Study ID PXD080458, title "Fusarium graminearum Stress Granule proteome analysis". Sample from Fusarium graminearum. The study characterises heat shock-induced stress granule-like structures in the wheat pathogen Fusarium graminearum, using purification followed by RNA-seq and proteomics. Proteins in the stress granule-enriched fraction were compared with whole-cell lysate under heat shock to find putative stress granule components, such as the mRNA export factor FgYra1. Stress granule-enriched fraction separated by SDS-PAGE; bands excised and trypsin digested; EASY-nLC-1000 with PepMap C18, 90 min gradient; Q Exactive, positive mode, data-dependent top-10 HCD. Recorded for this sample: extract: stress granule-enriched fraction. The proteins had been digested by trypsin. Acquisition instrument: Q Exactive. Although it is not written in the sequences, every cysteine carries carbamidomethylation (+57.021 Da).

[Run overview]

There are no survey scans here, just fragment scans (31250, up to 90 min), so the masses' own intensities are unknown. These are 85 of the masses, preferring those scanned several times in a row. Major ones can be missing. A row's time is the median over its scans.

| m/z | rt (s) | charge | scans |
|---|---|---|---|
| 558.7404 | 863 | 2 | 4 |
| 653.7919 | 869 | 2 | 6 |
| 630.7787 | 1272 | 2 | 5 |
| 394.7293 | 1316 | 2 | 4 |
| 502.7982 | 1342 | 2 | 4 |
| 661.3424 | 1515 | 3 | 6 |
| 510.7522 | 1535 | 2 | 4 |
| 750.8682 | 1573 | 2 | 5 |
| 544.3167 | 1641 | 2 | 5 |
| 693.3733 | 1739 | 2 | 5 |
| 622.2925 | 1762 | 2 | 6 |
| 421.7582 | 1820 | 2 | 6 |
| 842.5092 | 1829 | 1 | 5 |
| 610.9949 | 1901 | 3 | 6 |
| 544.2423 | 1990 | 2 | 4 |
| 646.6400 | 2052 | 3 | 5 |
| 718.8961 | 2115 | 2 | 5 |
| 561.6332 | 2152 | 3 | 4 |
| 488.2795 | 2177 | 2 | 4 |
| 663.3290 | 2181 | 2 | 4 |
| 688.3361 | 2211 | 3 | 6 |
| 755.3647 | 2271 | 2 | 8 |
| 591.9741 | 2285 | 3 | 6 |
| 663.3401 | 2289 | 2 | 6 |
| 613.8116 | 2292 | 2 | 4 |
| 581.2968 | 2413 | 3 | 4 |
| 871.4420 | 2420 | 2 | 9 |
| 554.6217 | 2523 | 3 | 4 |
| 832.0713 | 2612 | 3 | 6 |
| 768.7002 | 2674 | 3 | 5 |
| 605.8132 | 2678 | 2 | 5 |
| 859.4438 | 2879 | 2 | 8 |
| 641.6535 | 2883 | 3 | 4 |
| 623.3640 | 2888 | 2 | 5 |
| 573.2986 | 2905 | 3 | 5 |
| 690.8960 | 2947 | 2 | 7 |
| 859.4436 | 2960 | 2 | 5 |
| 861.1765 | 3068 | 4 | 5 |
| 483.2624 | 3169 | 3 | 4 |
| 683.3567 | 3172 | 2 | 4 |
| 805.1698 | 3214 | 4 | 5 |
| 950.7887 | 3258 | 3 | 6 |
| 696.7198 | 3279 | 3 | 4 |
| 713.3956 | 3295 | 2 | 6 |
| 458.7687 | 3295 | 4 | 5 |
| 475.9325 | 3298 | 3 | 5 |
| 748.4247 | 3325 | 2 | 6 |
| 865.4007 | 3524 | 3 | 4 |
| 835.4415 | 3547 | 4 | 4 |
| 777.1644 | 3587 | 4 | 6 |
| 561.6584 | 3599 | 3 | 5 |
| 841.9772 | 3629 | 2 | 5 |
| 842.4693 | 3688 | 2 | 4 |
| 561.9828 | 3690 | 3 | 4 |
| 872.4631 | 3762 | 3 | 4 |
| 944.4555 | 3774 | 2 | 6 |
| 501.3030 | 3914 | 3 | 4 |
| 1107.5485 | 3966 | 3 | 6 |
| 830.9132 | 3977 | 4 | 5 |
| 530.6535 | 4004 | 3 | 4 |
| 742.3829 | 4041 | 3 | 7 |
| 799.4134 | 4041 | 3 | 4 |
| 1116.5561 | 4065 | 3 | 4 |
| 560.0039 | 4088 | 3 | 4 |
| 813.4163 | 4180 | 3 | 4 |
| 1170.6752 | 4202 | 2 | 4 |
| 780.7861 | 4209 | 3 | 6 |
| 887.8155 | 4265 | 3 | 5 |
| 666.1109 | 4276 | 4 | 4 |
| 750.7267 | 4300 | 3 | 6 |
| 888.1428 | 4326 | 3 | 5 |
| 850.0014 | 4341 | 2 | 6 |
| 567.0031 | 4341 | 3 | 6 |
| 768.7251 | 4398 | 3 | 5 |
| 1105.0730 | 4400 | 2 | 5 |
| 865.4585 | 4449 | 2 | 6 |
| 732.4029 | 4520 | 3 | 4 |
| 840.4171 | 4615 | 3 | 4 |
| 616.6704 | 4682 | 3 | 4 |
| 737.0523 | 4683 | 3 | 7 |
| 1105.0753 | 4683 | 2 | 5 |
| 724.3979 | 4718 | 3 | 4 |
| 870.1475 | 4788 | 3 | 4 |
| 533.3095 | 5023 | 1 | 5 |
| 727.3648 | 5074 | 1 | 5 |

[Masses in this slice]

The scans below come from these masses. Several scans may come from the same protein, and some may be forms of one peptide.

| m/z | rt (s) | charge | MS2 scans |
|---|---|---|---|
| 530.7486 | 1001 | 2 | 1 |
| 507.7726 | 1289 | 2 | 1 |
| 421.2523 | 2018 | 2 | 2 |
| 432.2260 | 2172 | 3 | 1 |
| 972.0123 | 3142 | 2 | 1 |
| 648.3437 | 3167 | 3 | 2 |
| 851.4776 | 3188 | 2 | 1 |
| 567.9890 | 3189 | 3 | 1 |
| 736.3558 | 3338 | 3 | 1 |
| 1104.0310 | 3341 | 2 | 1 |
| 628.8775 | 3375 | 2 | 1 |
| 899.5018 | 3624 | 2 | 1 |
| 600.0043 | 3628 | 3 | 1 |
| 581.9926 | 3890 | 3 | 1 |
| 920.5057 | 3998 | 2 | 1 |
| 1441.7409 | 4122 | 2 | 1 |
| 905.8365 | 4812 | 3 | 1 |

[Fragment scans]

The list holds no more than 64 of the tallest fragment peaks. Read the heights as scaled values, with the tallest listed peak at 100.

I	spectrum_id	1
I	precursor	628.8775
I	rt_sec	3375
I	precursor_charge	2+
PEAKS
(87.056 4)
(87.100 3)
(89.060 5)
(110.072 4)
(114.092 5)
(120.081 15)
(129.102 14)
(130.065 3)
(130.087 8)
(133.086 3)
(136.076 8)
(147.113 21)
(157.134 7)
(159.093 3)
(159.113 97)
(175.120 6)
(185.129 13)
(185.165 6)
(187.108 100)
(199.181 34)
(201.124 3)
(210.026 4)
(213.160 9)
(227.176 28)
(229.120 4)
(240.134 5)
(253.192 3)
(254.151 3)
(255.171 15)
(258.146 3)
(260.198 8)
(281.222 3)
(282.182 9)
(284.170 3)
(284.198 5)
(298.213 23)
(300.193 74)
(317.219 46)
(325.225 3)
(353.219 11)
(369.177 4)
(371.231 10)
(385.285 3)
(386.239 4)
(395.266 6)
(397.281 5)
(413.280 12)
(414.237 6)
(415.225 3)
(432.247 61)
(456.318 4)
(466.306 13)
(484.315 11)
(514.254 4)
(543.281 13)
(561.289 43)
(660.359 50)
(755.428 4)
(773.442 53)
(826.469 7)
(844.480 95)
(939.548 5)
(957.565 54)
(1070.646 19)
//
Rank 1: VSLLAADRKQR (99%)
From: NACHT domain-containing protein (FUG_LOCUS114681, A0A4E9D5H1, Gibberella zeae)
Interpreted peaks: {"157.134": "internal LA-CO", "159.113": "a2+", "175.120": "y1+", "185.129": "internal LA", "187.108": "b2+", "199.181": "internal LL-CO", "201.124": "internal SL", "227.176": "internal LL", "282.182": "b3-H2O+", "298.213": "internal LLA", "300.193": "b3+", "385.285": "a4+", "395.266": "b4-H2O+", "413.280": "b4+", "456.318": "a5+", "466.306": "b5-H2O+", "484.315": "b5+", "755.428": "y6-H2O+", "773.442": "y6+", "844.480": "y7+", "939.548": "y8-H2O+", "957.565": "y8+", "1070.646": "y9+"}

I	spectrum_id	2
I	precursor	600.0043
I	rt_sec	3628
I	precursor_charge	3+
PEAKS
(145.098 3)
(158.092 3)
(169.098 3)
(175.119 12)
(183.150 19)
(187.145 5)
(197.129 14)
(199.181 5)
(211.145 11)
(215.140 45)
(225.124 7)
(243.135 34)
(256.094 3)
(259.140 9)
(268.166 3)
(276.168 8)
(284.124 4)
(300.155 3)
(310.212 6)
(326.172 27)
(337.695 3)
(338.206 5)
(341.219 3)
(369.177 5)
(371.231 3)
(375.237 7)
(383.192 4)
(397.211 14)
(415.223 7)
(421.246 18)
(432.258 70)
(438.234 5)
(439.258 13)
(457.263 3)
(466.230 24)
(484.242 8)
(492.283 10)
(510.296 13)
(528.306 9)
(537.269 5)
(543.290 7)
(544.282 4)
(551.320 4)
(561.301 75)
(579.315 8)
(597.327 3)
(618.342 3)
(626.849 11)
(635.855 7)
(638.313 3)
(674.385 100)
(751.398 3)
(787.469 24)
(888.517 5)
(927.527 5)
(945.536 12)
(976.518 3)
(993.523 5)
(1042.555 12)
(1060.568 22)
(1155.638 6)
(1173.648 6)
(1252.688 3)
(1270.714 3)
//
Rank 1: ELITAPLDGTILEGVTR (99%)
From: Branched-chain-amino-acid aminotransferase (FUG_LOCUS187972, A0A2H3FCL3, Gibberella zeae)
Interpreted peaks: {"158.092": "y1-NH3+", "169.098": "internal AP", "175.119": "y1+", "183.150": "internal PL-CO", "211.145": "internal PL", "215.140": "a2+", "225.124": "b2-H2O+", "243.135": "b2+", "259.140": "y2-NH3+", "276.168": "y2+", "300.155": "internal LEG", "326.172": "internal PLD", "337.695": "y6++", "338.206": "b3-H2O+", "375.237": "y3+", "383.192": "internal PLDG", "397.211": "internal APLD", "432.258": "y4+", "439.258": "b4-H2O+", "457.263": "b4+", "484.242": "internal PLDGT", "510.296": "b5-H2O+", "528.306": "b5+", "543.290": "y5-H2O+", "561.301": "y5+", "597.327": "internal PLDGTI", "626.849": "y12-H2O++", "635.855": "y12++", "674.385": "y6+", "787.469": "y7+", "888.517": "y8+", "927.527": "y9-H2O+", "945.536": "y9+", "993.523": "b10-H2O+", "1042.555": "y10-H2O+", "1060.568": "y10+", "1155.638": "y11-H2O+", "1173.648": "y11+", "1252.688": "y12-H2O+", "1270.714": "y12+"}

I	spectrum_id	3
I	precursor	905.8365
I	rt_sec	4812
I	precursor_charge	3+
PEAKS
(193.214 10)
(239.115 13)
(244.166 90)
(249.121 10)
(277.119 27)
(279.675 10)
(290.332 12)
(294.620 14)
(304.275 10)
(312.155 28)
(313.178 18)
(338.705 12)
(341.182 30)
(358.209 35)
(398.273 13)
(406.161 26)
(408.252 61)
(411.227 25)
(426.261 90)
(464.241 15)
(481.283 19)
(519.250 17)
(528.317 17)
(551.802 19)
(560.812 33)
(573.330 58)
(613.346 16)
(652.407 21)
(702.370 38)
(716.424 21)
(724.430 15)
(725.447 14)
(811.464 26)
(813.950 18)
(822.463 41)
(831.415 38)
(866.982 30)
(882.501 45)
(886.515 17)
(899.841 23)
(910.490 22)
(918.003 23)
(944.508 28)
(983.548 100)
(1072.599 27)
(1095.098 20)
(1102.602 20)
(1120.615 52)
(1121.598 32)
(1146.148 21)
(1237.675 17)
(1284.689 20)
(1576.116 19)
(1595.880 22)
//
Rank 1: unknown

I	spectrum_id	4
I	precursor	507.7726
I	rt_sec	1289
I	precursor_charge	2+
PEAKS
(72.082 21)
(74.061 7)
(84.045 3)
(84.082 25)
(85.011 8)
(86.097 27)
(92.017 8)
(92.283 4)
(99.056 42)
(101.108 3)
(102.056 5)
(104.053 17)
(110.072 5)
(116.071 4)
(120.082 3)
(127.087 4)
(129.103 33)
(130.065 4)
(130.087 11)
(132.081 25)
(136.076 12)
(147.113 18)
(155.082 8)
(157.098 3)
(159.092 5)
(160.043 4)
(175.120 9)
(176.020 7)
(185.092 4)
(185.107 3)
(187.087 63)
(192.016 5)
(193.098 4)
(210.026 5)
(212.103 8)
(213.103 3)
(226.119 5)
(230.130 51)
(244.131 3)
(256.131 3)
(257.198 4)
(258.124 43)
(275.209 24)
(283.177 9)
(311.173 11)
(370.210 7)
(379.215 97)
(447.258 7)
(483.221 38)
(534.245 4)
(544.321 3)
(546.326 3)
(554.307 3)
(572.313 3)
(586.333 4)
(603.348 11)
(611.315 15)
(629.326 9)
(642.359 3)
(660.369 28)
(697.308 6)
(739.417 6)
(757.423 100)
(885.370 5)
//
Rank 1: AWPGGVGDKK (99%)
From: Branched-chain-amino-acid aminotransferase (FUG_LOCUS187972, A0A2H3FCL3, Gibberella zeae)
Interpreted peaks: {"72.082": "imm V", "84.082": "imm K-NH3", "101.108": "imm K", "127.087": "internal PG-CO", "129.103": "y1-H2O+", "130.087": "y1-NH3+", "147.113": "y1+", "155.082": "internal PG", "157.098": "internal GV", "159.092": "imm W", "212.103": "internal PGG", "230.130": "a2+", "244.131": "internal DK", "257.198": "y2-H2O+", "258.124": "b2+", "275.209": "y2+", "311.173": "internal PGGV", "370.210": "y8-H2O++", "379.215": "y8++", "447.258": "y4+", "483.221": "internal PGGVGD", "546.326": "y5+", "603.348": "y6+", "642.359": "y7-H2O+", "660.369": "y7+", "739.417": "y8-H2O+", "757.423": "y8+"}

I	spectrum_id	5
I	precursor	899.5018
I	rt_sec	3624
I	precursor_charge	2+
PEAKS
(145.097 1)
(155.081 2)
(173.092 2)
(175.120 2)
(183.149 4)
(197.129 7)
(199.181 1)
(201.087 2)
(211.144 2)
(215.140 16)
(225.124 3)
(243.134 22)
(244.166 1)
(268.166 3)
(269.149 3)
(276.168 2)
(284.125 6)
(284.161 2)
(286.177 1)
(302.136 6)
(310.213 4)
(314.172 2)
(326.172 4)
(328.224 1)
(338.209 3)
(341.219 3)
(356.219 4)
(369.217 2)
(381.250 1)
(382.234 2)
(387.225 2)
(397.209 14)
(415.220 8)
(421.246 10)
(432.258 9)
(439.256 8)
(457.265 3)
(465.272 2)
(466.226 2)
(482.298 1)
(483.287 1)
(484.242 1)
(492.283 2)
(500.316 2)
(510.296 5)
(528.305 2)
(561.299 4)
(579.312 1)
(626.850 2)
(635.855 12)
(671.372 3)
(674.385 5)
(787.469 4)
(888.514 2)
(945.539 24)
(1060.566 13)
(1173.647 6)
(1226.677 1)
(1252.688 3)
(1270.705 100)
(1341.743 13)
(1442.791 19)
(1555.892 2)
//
The same neutral mass as scan 2, in a different charge state and at about the same time. Shared peaks include that scan's y6+, y7+, y8+, y9+, y10+, y11+, y12+ and y12++.
Rank 1: ELITAPLDGTILEGVTR (99%)
From: Branched-chain-amino-acid aminotransferase (FUG_LOCUS187972, A0A2H3FCL3, Gibberella zeae)
Interpreted peaks: {"145.097": "internal TA-CO", "155.081": "internal TA-H2O", "173.092": "internal TA", "175.120": "y1+", "183.149": "internal PL-CO", "211.144": "internal PL", "215.140": "a2+", "225.124": "b2-H2O+", "243.134": "b2+", "268.166": "internal ITA-H2O", "276.168": "y2+", "286.177": "internal ITA", "326.172": "internal PLD", "328.224": "a3+", "338.209": "b3-H2O+", "356.219": "b3+", "397.209": "internal APLD", "432.258": "y4+", "439.256": "b4-H2O+", "457.265": "b4+", "484.242": "internal PLDGT", "510.296": "b5-H2O+", "528.305": "b5+", "561.299": "y5+", "626.850": "y12-H2O++", "635.855": "y12++", "671.372": "y13++", "674.385": "y6+", "787.469": "y7+", "888.514": "y8+", "945.539": "y9+", "1060.566": "y10+", "1173.647": "y11+", "1252.688": "y12-H2O+", "1270.705": "y12+", "1341.743": "y13+", "1442.791": "y14+"}

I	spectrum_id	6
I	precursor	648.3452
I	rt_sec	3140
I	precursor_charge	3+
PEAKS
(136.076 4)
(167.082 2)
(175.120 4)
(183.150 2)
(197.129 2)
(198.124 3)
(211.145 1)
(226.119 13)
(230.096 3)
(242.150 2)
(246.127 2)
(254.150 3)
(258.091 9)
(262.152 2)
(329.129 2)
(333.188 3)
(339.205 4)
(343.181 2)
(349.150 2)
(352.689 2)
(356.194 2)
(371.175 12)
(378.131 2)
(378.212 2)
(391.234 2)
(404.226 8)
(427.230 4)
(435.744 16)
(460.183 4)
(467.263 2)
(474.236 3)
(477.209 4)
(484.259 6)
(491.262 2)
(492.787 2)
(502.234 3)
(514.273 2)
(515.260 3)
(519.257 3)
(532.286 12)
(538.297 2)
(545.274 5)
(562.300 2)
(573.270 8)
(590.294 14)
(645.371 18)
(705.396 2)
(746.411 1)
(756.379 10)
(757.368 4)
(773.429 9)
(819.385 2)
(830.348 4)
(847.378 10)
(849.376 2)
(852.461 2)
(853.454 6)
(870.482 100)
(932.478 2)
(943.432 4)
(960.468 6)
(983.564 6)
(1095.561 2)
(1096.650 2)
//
Rank 1: LGANYAPCILPQLQAASR (99%)
From: Branched-chain-amino-acid aminotransferase (FUG_LOCUS187972, A0A2H3FCL3, Gibberella zeae)
Interpreted peaks: {"136.076": "imm Y", "175.120": "y1+", "183.150": "internal LP-CO", "198.124": "internal PQ-CO", "211.145": "internal LP", "226.119": "internal PQ", "230.096": "internal PC-CO", "242.150": "b3+", "258.091": "internal PC", "262.152": "y2+", "329.129": "internal APC", "333.188": "y3+", "339.205": "internal LPQ", "349.150": "internal ANY", "356.194": "b4+", "371.175": "internal PCI", "378.212": "y7-H2O++", "404.226": "y4+", "427.230": "y8-NH3++", "435.744": "y8++", "467.263": "internal PQLQ", "484.259": "internal PCIL", "491.262": "a5+", "502.234": "b5-NH3+", "514.273": "y5-H2O+", "515.260": "y5-NH3+", "519.257": "b5+", "532.286": "y5+", "538.297": "internal PQLQA", "562.300": "a6+", "573.270": "b6-NH3+", "590.294": "b6+", "645.371": "y6+", "773.429": "y7+", "819.385": "a8+", "830.348": "b8-NH3+", "847.378": "b8+", "853.454": "y8-NH3+", "870.482": "y8+", "943.432": "b9-NH3+", "960.468": "b9+", "983.564": "y9+", "1096.650": "y10+"}

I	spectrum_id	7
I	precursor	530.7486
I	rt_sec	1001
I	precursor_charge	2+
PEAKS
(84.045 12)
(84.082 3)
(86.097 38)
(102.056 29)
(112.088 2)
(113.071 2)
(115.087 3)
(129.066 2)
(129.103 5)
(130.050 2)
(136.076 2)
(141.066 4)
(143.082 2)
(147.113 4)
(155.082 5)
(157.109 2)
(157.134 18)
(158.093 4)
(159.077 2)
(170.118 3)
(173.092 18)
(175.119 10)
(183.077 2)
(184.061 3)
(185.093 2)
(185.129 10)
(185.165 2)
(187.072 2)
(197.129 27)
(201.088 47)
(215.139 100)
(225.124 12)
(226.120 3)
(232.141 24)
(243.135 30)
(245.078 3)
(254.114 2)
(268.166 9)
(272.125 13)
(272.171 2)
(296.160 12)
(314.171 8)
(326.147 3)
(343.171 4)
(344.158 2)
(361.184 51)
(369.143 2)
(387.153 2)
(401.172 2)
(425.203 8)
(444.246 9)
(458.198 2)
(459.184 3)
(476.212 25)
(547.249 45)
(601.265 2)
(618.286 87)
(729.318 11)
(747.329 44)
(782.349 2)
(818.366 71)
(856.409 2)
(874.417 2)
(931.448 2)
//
Rank 1: ELAEAADEGR (99%)
From: Branched-chain-amino-acid aminotransferase (FUG_LOCUS187972, A0A2H3FCL3, Gibberella zeae)
Interpreted peaks: {"84.045": "imm E-H2O", "86.097": "imm L/I", "102.056": "a1+", "112.088": "imm R-NH3", "115.087": "internal AA-CO", "143.082": "internal AA", "157.109": "y1-H2O+", "157.134": "internal LA-CO", "158.093": "y1-NH3+", "159.077": "internal AD-CO", "173.092": "internal AE-CO", "175.119": "y1+", "183.077": "internal AE-H2O", "185.129": "internal LA", "187.072": "internal AD", "201.088": "internal AE", "215.139": "a2+", "225.124": "b2-H2O+", "232.141": "y2+", "243.135": "b2+", "245.078": "internal DE", "254.114": "internal AEA-H2O", "272.125": "internal AEA", "296.160": "b3-H2O+", "314.171": "b3+", "343.171": "y3-H2O+", "344.158": "y3-NH3+", "361.184": "y3+", "387.153": "internal EAAD", "401.172": "y8-NH3++", "425.203": "b4-H2O+", "458.198": "y4-H2O+", "459.184": "y4-NH3+", "476.212": "y4+", "547.249": "y5+", "601.265": "y6-NH3+", "618.286": "y6+", "729.318": "y7-H2O+", "747.329": "y7+", "818.366": "y8+", "931.448": "y9+"}

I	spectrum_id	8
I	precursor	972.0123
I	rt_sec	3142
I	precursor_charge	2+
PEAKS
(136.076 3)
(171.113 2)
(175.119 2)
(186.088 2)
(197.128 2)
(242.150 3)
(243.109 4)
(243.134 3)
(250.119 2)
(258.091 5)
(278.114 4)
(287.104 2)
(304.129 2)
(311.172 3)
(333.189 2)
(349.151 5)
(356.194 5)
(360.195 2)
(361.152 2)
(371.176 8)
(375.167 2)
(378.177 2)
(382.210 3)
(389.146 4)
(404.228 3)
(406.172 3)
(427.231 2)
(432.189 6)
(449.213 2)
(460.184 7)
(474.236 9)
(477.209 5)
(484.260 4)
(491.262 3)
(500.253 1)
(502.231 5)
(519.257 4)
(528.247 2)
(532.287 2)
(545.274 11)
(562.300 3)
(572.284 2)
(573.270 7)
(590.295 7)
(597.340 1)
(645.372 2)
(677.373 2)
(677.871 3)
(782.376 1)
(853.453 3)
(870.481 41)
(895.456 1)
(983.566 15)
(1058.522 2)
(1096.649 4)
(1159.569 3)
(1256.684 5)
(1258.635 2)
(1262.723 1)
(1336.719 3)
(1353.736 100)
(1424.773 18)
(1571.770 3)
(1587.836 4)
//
Same neutral mass as scan 6, at another charge and at about the same time. Recurring here: that scan's y1+, y3+, y4+, y5+, y6+, y8+, y9+ and y10+.
Rank 1: LGANYAPCILPQLQAASR (99%)
From: Branched-chain-amino-acid aminotransferase (FUG_LOCUS187972, A0A2H3FCL3, Gibberella zeae)
Interpreted peaks: {"136.076": "imm Y", "171.113": "b2+", "175.119": "y1+", "186.088": "internal AN", "242.150": "b3+", "243.109": "internal GAN", "250.119": "internal NY-CO", "258.091": "internal PC", "278.114": "internal NY", "333.189": "y3+", "349.151": "internal ANY", "356.194": "b4+", "371.176": "internal PCI", "404.228": "y4+", "406.172": "internal GANY", "484.260": "internal PCIL", "491.262": "a5+", "502.231": "b5-NH3+", "519.257": "b5+", "532.287": "y5+", "562.300": "a6+", "572.284": "b6-H2O+", "573.270": "b6-NH3+", "590.295": "b6+", "645.372": "y6+", "677.373": "y12++", "677.871": "y12++ isotope", "853.453": "y8-NH3+", "870.481": "y8+", "983.566": "y9+", "1096.649": "y10+", "1256.684": "y11+", "1336.719": "y12-NH3+", "1353.736": "y12+", "1424.773": "y13+", "1587.836": "y14+"}

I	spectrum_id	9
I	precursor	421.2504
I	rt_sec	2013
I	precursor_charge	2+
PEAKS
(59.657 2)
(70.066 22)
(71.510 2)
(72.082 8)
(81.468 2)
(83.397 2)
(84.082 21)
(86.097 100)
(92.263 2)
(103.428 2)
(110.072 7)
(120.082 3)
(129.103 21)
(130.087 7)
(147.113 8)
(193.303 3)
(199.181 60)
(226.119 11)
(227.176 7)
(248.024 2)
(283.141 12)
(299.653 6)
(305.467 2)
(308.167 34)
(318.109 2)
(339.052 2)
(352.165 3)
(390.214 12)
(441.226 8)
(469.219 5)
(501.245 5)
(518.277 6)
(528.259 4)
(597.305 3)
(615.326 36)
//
Rank 1: LIPQGWK (98%)
From: Branched-chain-amino-acid aminotransferase (FUG_LOCUS187972, A0A2H3FCL3, Gibberella zeae)
Interpreted peaks: {"70.066": "imm P", "84.082": "imm K-NH3", "86.097": "imm L/I", "129.103": "y1-H2O+", "130.087": "y1-NH3+", "147.113": "y1+", "199.181": "a2+", "226.119": "internal PQ", "227.176": "b2+", "283.141": "internal PQG", "299.653": "y5-NH3++", "308.167": "y5++", "390.214": "y3+", "469.219": "internal PQGW", "501.245": "y4-NH3+", "518.277": "y4+", "615.326": "y5+"}

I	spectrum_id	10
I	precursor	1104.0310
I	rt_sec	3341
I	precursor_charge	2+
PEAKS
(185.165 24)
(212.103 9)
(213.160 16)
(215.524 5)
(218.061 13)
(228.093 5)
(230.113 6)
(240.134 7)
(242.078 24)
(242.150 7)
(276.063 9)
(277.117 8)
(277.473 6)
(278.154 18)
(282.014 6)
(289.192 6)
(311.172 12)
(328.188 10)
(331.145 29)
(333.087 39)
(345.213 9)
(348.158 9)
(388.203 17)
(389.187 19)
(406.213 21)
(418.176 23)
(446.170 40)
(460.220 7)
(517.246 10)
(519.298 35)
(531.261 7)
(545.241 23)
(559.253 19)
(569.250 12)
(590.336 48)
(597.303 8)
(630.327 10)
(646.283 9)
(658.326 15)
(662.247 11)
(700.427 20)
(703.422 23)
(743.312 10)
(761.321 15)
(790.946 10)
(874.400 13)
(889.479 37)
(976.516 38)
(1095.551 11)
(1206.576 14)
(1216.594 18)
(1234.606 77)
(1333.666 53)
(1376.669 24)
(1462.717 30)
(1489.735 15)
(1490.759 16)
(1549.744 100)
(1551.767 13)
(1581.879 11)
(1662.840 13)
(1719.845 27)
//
Rank 1: LVDCGLSEVEESGEIALQMK (99%)
From: Branched-chain-amino-acid aminotransferase (FUG_LOCUS187972, A0A2H3FCL3, Gibberella zeae)
Interpreted peaks: {"185.165": "a2+", "213.160": "b2+", "218.061": "internal CG", "242.150": "internal LQ", "276.063": "internal DC", "278.154": "y2+", "328.188": "b3+", "331.145": "internal CGL", "333.087": "internal DCG", "388.203": "y3-H2O+", "389.187": "y3-NH3+", "406.213": "y3+", "418.176": "internal CGLS", "446.170": "internal DCGL", "517.246": "a5+", "519.298": "y4+", "545.241": "b5+", "590.336": "y5+", "630.327": "a6+", "658.326": "b6+", "703.422": "y6+", "874.400": "b8+", "889.479": "y8+", "976.516": "y9+", "1216.594": "y11-H2O+", "1234.606": "y11+", "1333.666": "y12+", "1462.717": "y13+", "1549.744": "y14+", "1662.840": "y15+", "1719.845": "y16+"}

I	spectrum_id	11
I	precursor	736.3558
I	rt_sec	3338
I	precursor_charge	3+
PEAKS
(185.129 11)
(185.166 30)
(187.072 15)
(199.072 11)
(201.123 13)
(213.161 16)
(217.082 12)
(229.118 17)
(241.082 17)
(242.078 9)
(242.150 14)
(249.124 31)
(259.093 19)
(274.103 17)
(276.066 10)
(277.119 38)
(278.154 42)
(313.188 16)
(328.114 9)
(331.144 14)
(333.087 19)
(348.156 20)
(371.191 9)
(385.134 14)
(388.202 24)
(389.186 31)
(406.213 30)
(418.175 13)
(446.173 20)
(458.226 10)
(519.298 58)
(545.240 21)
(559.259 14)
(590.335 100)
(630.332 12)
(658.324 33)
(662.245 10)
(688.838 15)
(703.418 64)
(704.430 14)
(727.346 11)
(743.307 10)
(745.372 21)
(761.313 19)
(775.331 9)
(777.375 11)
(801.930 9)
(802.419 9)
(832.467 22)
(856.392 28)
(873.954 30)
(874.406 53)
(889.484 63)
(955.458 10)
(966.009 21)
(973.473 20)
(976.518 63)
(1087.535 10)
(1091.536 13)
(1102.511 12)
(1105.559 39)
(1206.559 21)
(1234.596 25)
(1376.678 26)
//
Same neutral mass as scan 10, at another charge and at about the same time. The peaks in common include that scan's y2+, y3+, y4+, y5+, y6+, y8+, y9+ and y11+.
Rank 1: LVDCGLSEVEESGEIALQMK (99%)
From: Branched-chain-amino-acid aminotransferase (FUG_LOCUS187972, A0A2H3FCL3, Gibberella zeae)
Interpreted peaks: {"185.129": "internal IA", "185.166": "a2+", "187.072": "internal GE", "199.072": "internal SE-H2O", "201.123": "internal LS", "213.161": "b2+", "217.082": "internal SE", "229.118": "internal EV", "241.082": "internal EE-H2O", "242.150": "internal LQ", "259.093": "internal EE", "274.103": "internal ESG", "276.066": "internal DC", "278.154": "y2+", "313.188": "internal ALQ", "331.144": "internal CGL", "333.087": "internal DCG", "371.191": "internal GEIA", "388.202": "y3-H2O+", "389.186": "y3-NH3+", "406.213": "y3+", "418.175": "internal CGLS", "446.173": "internal DCGL", "519.298": "y4+", "545.240": "b5+", "590.335": "y5+", "630.332": "a6+", "658.324": "b6+", "703.418": "y6+", "727.346": "b7-H2O+", "832.467": "y7+", "856.392": "b8-H2O+", "874.406": "b8+", "889.484": "y8+", "955.458": "b9-H2O+", "973.473": "b9+", "976.518": "y9+", "1102.511": "b10+", "1105.559": "y10+", "1234.596": "y11+"}

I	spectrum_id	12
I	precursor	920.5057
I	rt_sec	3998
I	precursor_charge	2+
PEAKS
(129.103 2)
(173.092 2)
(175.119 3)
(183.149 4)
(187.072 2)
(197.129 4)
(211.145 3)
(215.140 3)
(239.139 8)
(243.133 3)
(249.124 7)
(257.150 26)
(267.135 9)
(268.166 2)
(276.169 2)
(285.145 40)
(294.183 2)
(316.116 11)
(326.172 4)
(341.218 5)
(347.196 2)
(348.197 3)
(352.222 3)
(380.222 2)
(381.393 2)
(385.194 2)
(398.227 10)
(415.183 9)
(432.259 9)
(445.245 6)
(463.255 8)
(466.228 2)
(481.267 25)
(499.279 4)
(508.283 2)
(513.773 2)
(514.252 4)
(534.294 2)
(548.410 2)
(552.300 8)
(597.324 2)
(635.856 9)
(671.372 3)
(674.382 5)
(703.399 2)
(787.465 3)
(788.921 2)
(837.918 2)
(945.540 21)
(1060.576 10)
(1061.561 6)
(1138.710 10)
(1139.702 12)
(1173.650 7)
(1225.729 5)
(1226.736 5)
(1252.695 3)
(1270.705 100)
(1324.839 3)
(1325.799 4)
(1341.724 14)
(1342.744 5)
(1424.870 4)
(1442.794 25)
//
Relative to scan 2, this peptide measures about 42.01 Da heavier. Recurring here: that scan's y4+, y6+, y7+, y9+, y10+, y11+, y12+ and y12++. Shifted by that mass: that scan's b2+ to 285.145, b4+ to 499.279.
Rank 1: (+42.01)-ELITAPLDGTILEGVTR (80%) or none of these (20%)
From: Branched-chain-amino-acid aminotransferase (FUG_LOCUS187972, A0A2H3FCL3, Gibberella zeae), if the peptide is right
Interpreted peaks: {"173.092": "internal TA", "175.119": "y1+", "183.149": "internal PL-CO", "187.072": "internal EG", "197.129": "internal IT-H2O", "211.145": "internal PL", "215.140": "internal IT", "243.133": "internal LE", "257.150": "a2+", "267.135": "b2-H2O+", "276.169": "y2+", "285.145": "b2+", "326.172": "internal PLD", "380.222": "b3-H2O+", "398.227": "b3+", "432.259": "y4+", "481.267": "b4-H2O+", "499.279": "b4+", "552.300": "b5-H2O+", "597.324": "internal PLDGTI", "635.856": "y12++", "671.372": "y13++", "674.382": "y6+", "787.465": "y7+", "945.540": "y9+", "1060.576": "y10+", "1173.650": "y11+", "1252.695": "y12-H2O+", "1270.705": "y12+", "1341.724": "y13+", "1442.794": "y14+"}

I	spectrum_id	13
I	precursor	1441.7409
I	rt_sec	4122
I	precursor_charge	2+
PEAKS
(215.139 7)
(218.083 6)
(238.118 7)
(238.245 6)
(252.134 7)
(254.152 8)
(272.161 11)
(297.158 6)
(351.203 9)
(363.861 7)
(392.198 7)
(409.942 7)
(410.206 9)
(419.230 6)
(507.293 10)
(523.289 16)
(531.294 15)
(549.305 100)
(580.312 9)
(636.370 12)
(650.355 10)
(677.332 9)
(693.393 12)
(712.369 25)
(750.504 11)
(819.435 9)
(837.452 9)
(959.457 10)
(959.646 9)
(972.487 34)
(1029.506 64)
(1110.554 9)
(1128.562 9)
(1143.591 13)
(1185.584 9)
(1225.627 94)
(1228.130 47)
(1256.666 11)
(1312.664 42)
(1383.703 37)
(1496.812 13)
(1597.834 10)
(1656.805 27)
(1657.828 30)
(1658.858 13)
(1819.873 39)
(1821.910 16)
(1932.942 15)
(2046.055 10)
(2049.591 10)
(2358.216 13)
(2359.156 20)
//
Rank 1: TLGVGPPGSALLYCIASPVGPYYPTGFK (99%)
From: Branched-chain-amino-acid aminotransferase (FUG_LOCUS187972, A0A2H3FCL3, Gibberella zeae)
Interpreted peaks: {"215.139": "b2+", "252.134": "internal GPP", "254.152": "b3-H2O+", "272.161": "b3+", "351.203": "y3+", "410.206": "internal PPGSA", "507.293": "b6-H2O+", "523.289": "internal PPGSAL", "531.294": "y5-H2O+", "549.305": "y5+", "677.332": "internal PVGPYY", "712.369": "y6+", "819.435": "b10-H2O+", "837.452": "b10+", "972.487": "y8+", "1029.506": "y9+", "1110.554": "y10-H2O+", "1128.562": "y10+", "1225.627": "y11+", "1228.130": "y23++", "1312.664": "y12+", "1383.703": "y13+", "1656.805": "y15+", "1819.873": "y16+", "1932.942": "y17+", "2046.055": "y18+", "2358.216": "y22+"}

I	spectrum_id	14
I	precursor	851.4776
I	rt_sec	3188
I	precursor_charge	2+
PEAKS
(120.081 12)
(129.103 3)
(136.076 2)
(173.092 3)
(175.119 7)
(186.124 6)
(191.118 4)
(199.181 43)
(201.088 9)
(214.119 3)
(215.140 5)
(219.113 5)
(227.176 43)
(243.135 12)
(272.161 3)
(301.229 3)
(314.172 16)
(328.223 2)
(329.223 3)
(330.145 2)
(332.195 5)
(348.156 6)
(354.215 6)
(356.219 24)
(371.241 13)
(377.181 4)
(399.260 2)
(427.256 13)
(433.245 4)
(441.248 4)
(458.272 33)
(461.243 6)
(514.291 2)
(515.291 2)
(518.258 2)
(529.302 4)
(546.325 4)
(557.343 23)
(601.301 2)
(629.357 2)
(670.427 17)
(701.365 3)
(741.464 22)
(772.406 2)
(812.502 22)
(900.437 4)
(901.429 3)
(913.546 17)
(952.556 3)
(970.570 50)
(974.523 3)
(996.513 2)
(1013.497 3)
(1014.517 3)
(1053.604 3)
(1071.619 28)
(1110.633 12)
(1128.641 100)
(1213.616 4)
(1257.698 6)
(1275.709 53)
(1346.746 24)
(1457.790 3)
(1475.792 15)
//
Rank 1: LLEAFGTGTAAIVSPVR (99%)
From: Branched-chain-amino-acid aminotransferase (FUG_LOCUS187972, A0A2H3FCL3, Gibberella zeae)
Interpreted peaks: {"120.081": "imm F", "173.092": "internal TA", "175.119": "y1+", "191.118": "internal AF-CO", "199.181": "a2+", "201.088": "internal EA", "215.140": "internal LE-CO", "219.113": "internal AF", "227.176": "b2+", "243.135": "internal LE", "314.172": "internal LEA", "328.223": "a3+", "330.145": "internal EAF-H2O", "348.156": "internal EAF", "354.215": "y3-NH3+", "356.219": "b3+", "371.241": "y3+", "377.181": "internal AFGT", "399.260": "a4+", "427.256": "b4+", "441.248": "y4-NH3+", "458.272": "y4+", "461.243": "internal LEAF", "557.343": "y5+", "629.357": "y13-H2O++", "670.427": "y6+", "741.464": "y7+", "812.502": "y8+", "913.546": "y9+", "952.556": "y10-H2O+", "970.570": "y10+", "1053.604": "y11-H2O+", "1071.619": "y11+", "1110.633": "y12-H2O+", "1128.641": "y12+", "1257.698": "y13-H2O+", "1275.709": "y13+", "1346.746": "y14+", "1457.790": "y15-H2O+", "1475.792": "y15+"}

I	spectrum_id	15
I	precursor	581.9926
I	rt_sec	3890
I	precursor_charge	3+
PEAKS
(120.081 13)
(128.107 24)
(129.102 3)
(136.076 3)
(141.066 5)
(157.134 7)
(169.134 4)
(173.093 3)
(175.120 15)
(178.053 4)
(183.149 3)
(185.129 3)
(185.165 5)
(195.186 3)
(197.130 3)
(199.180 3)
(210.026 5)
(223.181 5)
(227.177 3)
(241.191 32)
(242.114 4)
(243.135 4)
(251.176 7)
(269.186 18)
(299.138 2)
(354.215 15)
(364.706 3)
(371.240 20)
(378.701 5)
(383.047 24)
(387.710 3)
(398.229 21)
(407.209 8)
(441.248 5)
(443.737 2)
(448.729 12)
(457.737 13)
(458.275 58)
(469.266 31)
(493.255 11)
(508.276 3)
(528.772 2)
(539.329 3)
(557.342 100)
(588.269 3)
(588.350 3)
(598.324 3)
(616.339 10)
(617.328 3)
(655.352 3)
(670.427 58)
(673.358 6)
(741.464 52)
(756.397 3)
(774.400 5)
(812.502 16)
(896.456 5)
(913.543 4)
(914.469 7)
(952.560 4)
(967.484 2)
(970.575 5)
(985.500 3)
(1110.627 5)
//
Compared with scan 14, this peptide measures about 42.02 Da heavier. Shared peaks include scan 14's y3+, y4+, y5+, y6+, y7+, y8+, y9+ and y10+. Moved by the same mass: scan 14's b2+ to 269.186, b3+ to 398.229, b4+ to 469.266.
Rank 1: (+42.01)-LLEAFGTGTAAIVSPVR (80%) or none of these (20%)
From: Branched-chain-amino-acid aminotransferase (FUG_LOCUS187972, A0A2H3FCL3, Gibberella zeae), if the peptide is right
Interpreted peaks: {"120.081": "imm F", "128.107": "a1+", "157.134": "internal AI-CO", "169.134": "internal PV-CO", "173.093": "internal TA", "175.120": "y1+", "185.129": "internal AI", "197.130": "internal PV", "241.191": "a2+", "243.135": "internal LE", "251.176": "b2-H2O+", "269.186": "b2+", "354.215": "y3-NH3+", "371.240": "y3+", "398.229": "b3+", "441.248": "y4-NH3+", "458.275": "y4+", "469.266": "b4+", "539.329": "y5-H2O+", "557.342": "y5+", "598.324": "b5-H2O+", "616.339": "b5+", "655.352": "b6-H2O+", "670.427": "y6+", "673.358": "b6+", "741.464": "y7+", "756.397": "b7-H2O+", "774.400": "b7+", "812.502": "y8+", "913.543": "y9+", "914.469": "b9-H2O+", "952.560": "y10-H2O+", "970.575": "y10+", "985.500": "b10-H2O+", "1110.627": "y12-H2O+"}

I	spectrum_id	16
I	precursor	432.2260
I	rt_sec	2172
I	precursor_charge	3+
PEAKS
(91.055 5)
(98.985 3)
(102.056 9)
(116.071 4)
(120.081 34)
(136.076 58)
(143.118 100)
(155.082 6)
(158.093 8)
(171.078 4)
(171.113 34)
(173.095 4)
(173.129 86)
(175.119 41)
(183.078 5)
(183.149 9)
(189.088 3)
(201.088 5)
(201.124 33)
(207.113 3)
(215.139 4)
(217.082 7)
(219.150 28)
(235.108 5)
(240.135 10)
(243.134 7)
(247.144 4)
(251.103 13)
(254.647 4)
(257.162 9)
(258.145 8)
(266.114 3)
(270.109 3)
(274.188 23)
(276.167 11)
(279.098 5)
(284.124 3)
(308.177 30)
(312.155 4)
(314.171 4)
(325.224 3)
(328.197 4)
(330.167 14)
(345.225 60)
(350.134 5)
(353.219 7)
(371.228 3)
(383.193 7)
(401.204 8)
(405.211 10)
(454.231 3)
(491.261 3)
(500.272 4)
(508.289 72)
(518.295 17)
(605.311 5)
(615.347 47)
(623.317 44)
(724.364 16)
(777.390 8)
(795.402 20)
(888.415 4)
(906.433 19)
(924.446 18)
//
Rank 1: AVSLEATDYAVR (99%)
From: Branched-chain-amino-acid aminotransferase (FUG_LOCUS187972, A0A2H3FCL3, Gibberella zeae)
Interpreted peaks: {"102.056": "imm E", "136.076": "imm Y", "143.118": "a2+", "158.093": "y1-NH3+", "171.113": "b2+", "173.129": "internal SL-CO", "175.119": "y1+", "183.078": "internal EA-H2O", "189.088": "internal TD-CO", "201.088": "internal EA", "201.124": "internal SL", "207.113": "internal YA-CO", "215.139": "internal LE-CO", "217.082": "internal TD", "235.108": "internal YA", "240.135": "b3-H2O+", "243.134": "internal LE", "251.103": "internal DY-CO", "254.647": "y4++", "257.162": "y2-NH3+", "258.145": "b3+", "274.188": "y2+", "279.098": "internal DY", "312.155": "internal SLE-H2O", "314.171": "internal LEA", "328.197": "y3-NH3+", "330.167": "internal SLE", "345.225": "y3+", "350.134": "internal DYA", "353.219": "b4-H2O+", "371.228": "b4+", "401.204": "internal SLEA", "491.261": "y4-NH3+", "500.272": "b5+", "508.289": "y4+", "605.311": "y5-H2O+", "623.317": "y5+", "724.364": "y6+", "777.390": "y7-H2O+", "795.402": "y7+", "906.433": "y8-H2O+", "924.446": "y8+"}

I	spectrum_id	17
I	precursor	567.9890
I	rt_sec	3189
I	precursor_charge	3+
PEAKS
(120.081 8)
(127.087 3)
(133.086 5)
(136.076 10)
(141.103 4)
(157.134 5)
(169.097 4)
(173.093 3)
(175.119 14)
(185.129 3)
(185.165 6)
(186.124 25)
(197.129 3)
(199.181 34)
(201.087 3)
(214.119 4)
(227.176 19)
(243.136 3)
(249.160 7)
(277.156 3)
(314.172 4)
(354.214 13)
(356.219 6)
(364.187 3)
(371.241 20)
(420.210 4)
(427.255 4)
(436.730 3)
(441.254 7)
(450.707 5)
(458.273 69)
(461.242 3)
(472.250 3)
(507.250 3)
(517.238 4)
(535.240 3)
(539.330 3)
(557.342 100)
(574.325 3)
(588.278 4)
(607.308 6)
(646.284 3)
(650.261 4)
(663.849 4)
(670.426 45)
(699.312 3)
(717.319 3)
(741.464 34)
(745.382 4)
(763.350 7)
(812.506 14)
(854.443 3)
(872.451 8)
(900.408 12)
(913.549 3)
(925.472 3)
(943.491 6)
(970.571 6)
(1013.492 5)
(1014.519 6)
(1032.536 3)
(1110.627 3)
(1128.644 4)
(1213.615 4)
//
Same neutral mass as scan 14, in a different charge state and at about the same time. Recurring here: scan 14's y4+, y5+, y6+, y7+, y8+, y9+, y10+ and y12+.
Rank 1: LLEAFGTGTAAIVSPVR (99%)
From: Branched-chain-amino-acid aminotransferase (FUG_LOCUS187972, A0A2H3FCL3, Gibberella zeae)
Interpreted peaks: {"120.081": "imm F", "157.134": "internal AI-CO", "173.093": "internal TA", "175.119": "y1+", "185.129": "internal AI", "186.124": "y3++", "197.129": "internal PV", "199.181": "a2+", "201.087": "internal EA", "227.176": "b2+", "243.136": "internal LE", "314.172": "internal LEA", "354.214": "y3-NH3+", "356.219": "b3+", "371.241": "y3+", "427.255": "b4+", "458.273": "y4+", "461.242": "internal LEAF", "539.330": "y5-H2O+", "557.342": "y5+", "574.325": "b5+", "670.426": "y6+", "741.464": "y7+", "812.506": "y8+", "872.451": "b9-H2O+", "913.549": "y9+", "943.491": "b10-H2O+", "970.571": "y10+", "1014.519": "b11-H2O+", "1032.536": "b11+", "1110.627": "y12-H2O+", "1128.644": "y12+"}
Probable second peptide in the scan: NVYLSLLHLDDGSEK (3+), giving b2+ 214.119, y4+ 420.210, y5+ 535.240, y6+ 650.261, y7+ 763.350, y8+ 900.408, y9+ 1013.492, y11+ 1213.615

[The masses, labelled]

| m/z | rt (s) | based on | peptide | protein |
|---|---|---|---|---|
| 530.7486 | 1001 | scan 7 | ELAEAADEGR | Branched-chain-amino-acid aminotransferase (A0A2H3FCL3) |
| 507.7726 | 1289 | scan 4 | AWPGGVGDKK | Branched-chain-amino-acid aminotransferase (A0A2H3FCL3) |
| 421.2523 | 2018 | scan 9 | LIPQGWK | Branched-chain-amino-acid aminotransferase (A0A2H3FCL3) |
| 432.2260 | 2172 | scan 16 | AVSLEATDYAVR | Branched-chain-amino-acid aminotransferase (A0A2H3FCL3) |
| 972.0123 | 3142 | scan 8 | LGANYAPCILPQLQAASR | Branched-chain-amino-acid aminotransferase (A0A2H3FCL3) |
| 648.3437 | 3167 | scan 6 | LGANYAPCILPQLQAASR | Branched-chain-amino-acid aminotransferase (A0A2H3FCL3) |
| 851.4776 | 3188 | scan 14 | LLEAFGTGTAAIVSPVR | Branched-chain-amino-acid aminotransferase (A0A2H3FCL3) |
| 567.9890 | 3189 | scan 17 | LLEAFGTGTAAIVSPVR | Branched-chain-amino-acid aminotransferase (A0A2H3FCL3) |
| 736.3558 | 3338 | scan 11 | LVDCGLSEVEESGEIALQMK | Branched-chain-amino-acid aminotransferase (A0A2H3FCL3) |
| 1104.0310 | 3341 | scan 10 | LVDCGLSEVEESGEIALQMK | Branched-chain-amino-acid aminotransferase (A0A2H3FCL3) |
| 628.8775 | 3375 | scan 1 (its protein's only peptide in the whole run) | VSLLAADRKQR | NACHT domain-containing protein (A0A4E9D5H1) (rests on one peptide) |
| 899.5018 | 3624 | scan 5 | ELITAPLDGTILEGVTR | Branched-chain-amino-acid aminotransferase (A0A2H3FCL3) |
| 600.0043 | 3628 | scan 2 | ELITAPLDGTILEGVTR | Branched-chain-amino-acid aminotransferase (A0A2H3FCL3) |
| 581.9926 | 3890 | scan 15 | (+42.01)-LLEAFGTGTAAIVSPVR (uncertain) | Branched-chain-amino-acid aminotransferase (A0A2H3FCL3), if the peptide is right |
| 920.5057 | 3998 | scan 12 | (+42.01)-ELITAPLDGTILEGVTR (uncertain) | Branched-chain-amino-acid aminotransferase (A0A2H3FCL3), if the peptide is right |
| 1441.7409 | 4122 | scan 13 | TLGVGPPGSALLYCIASPVGPYYPTGFK | Branched-chain-amino-acid aminotransferase (A0A2H3FCL3) |
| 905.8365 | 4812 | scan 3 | no label | - |

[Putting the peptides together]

- Scans 2, 4, 5, 6, 7, 8, 9, 10, 11, 13, 14, 16 and 17: 9 peptides of Branched-chain-amino-acid aminotransferase (FUG_LOCUS187972, A0A2H3FCL3, Gibberella zeae). These scans cover residues 190-257, 293-309, 320-326, 336-362 and 370-389 of its 408 residues. Scans 12 and 15 may belong here too.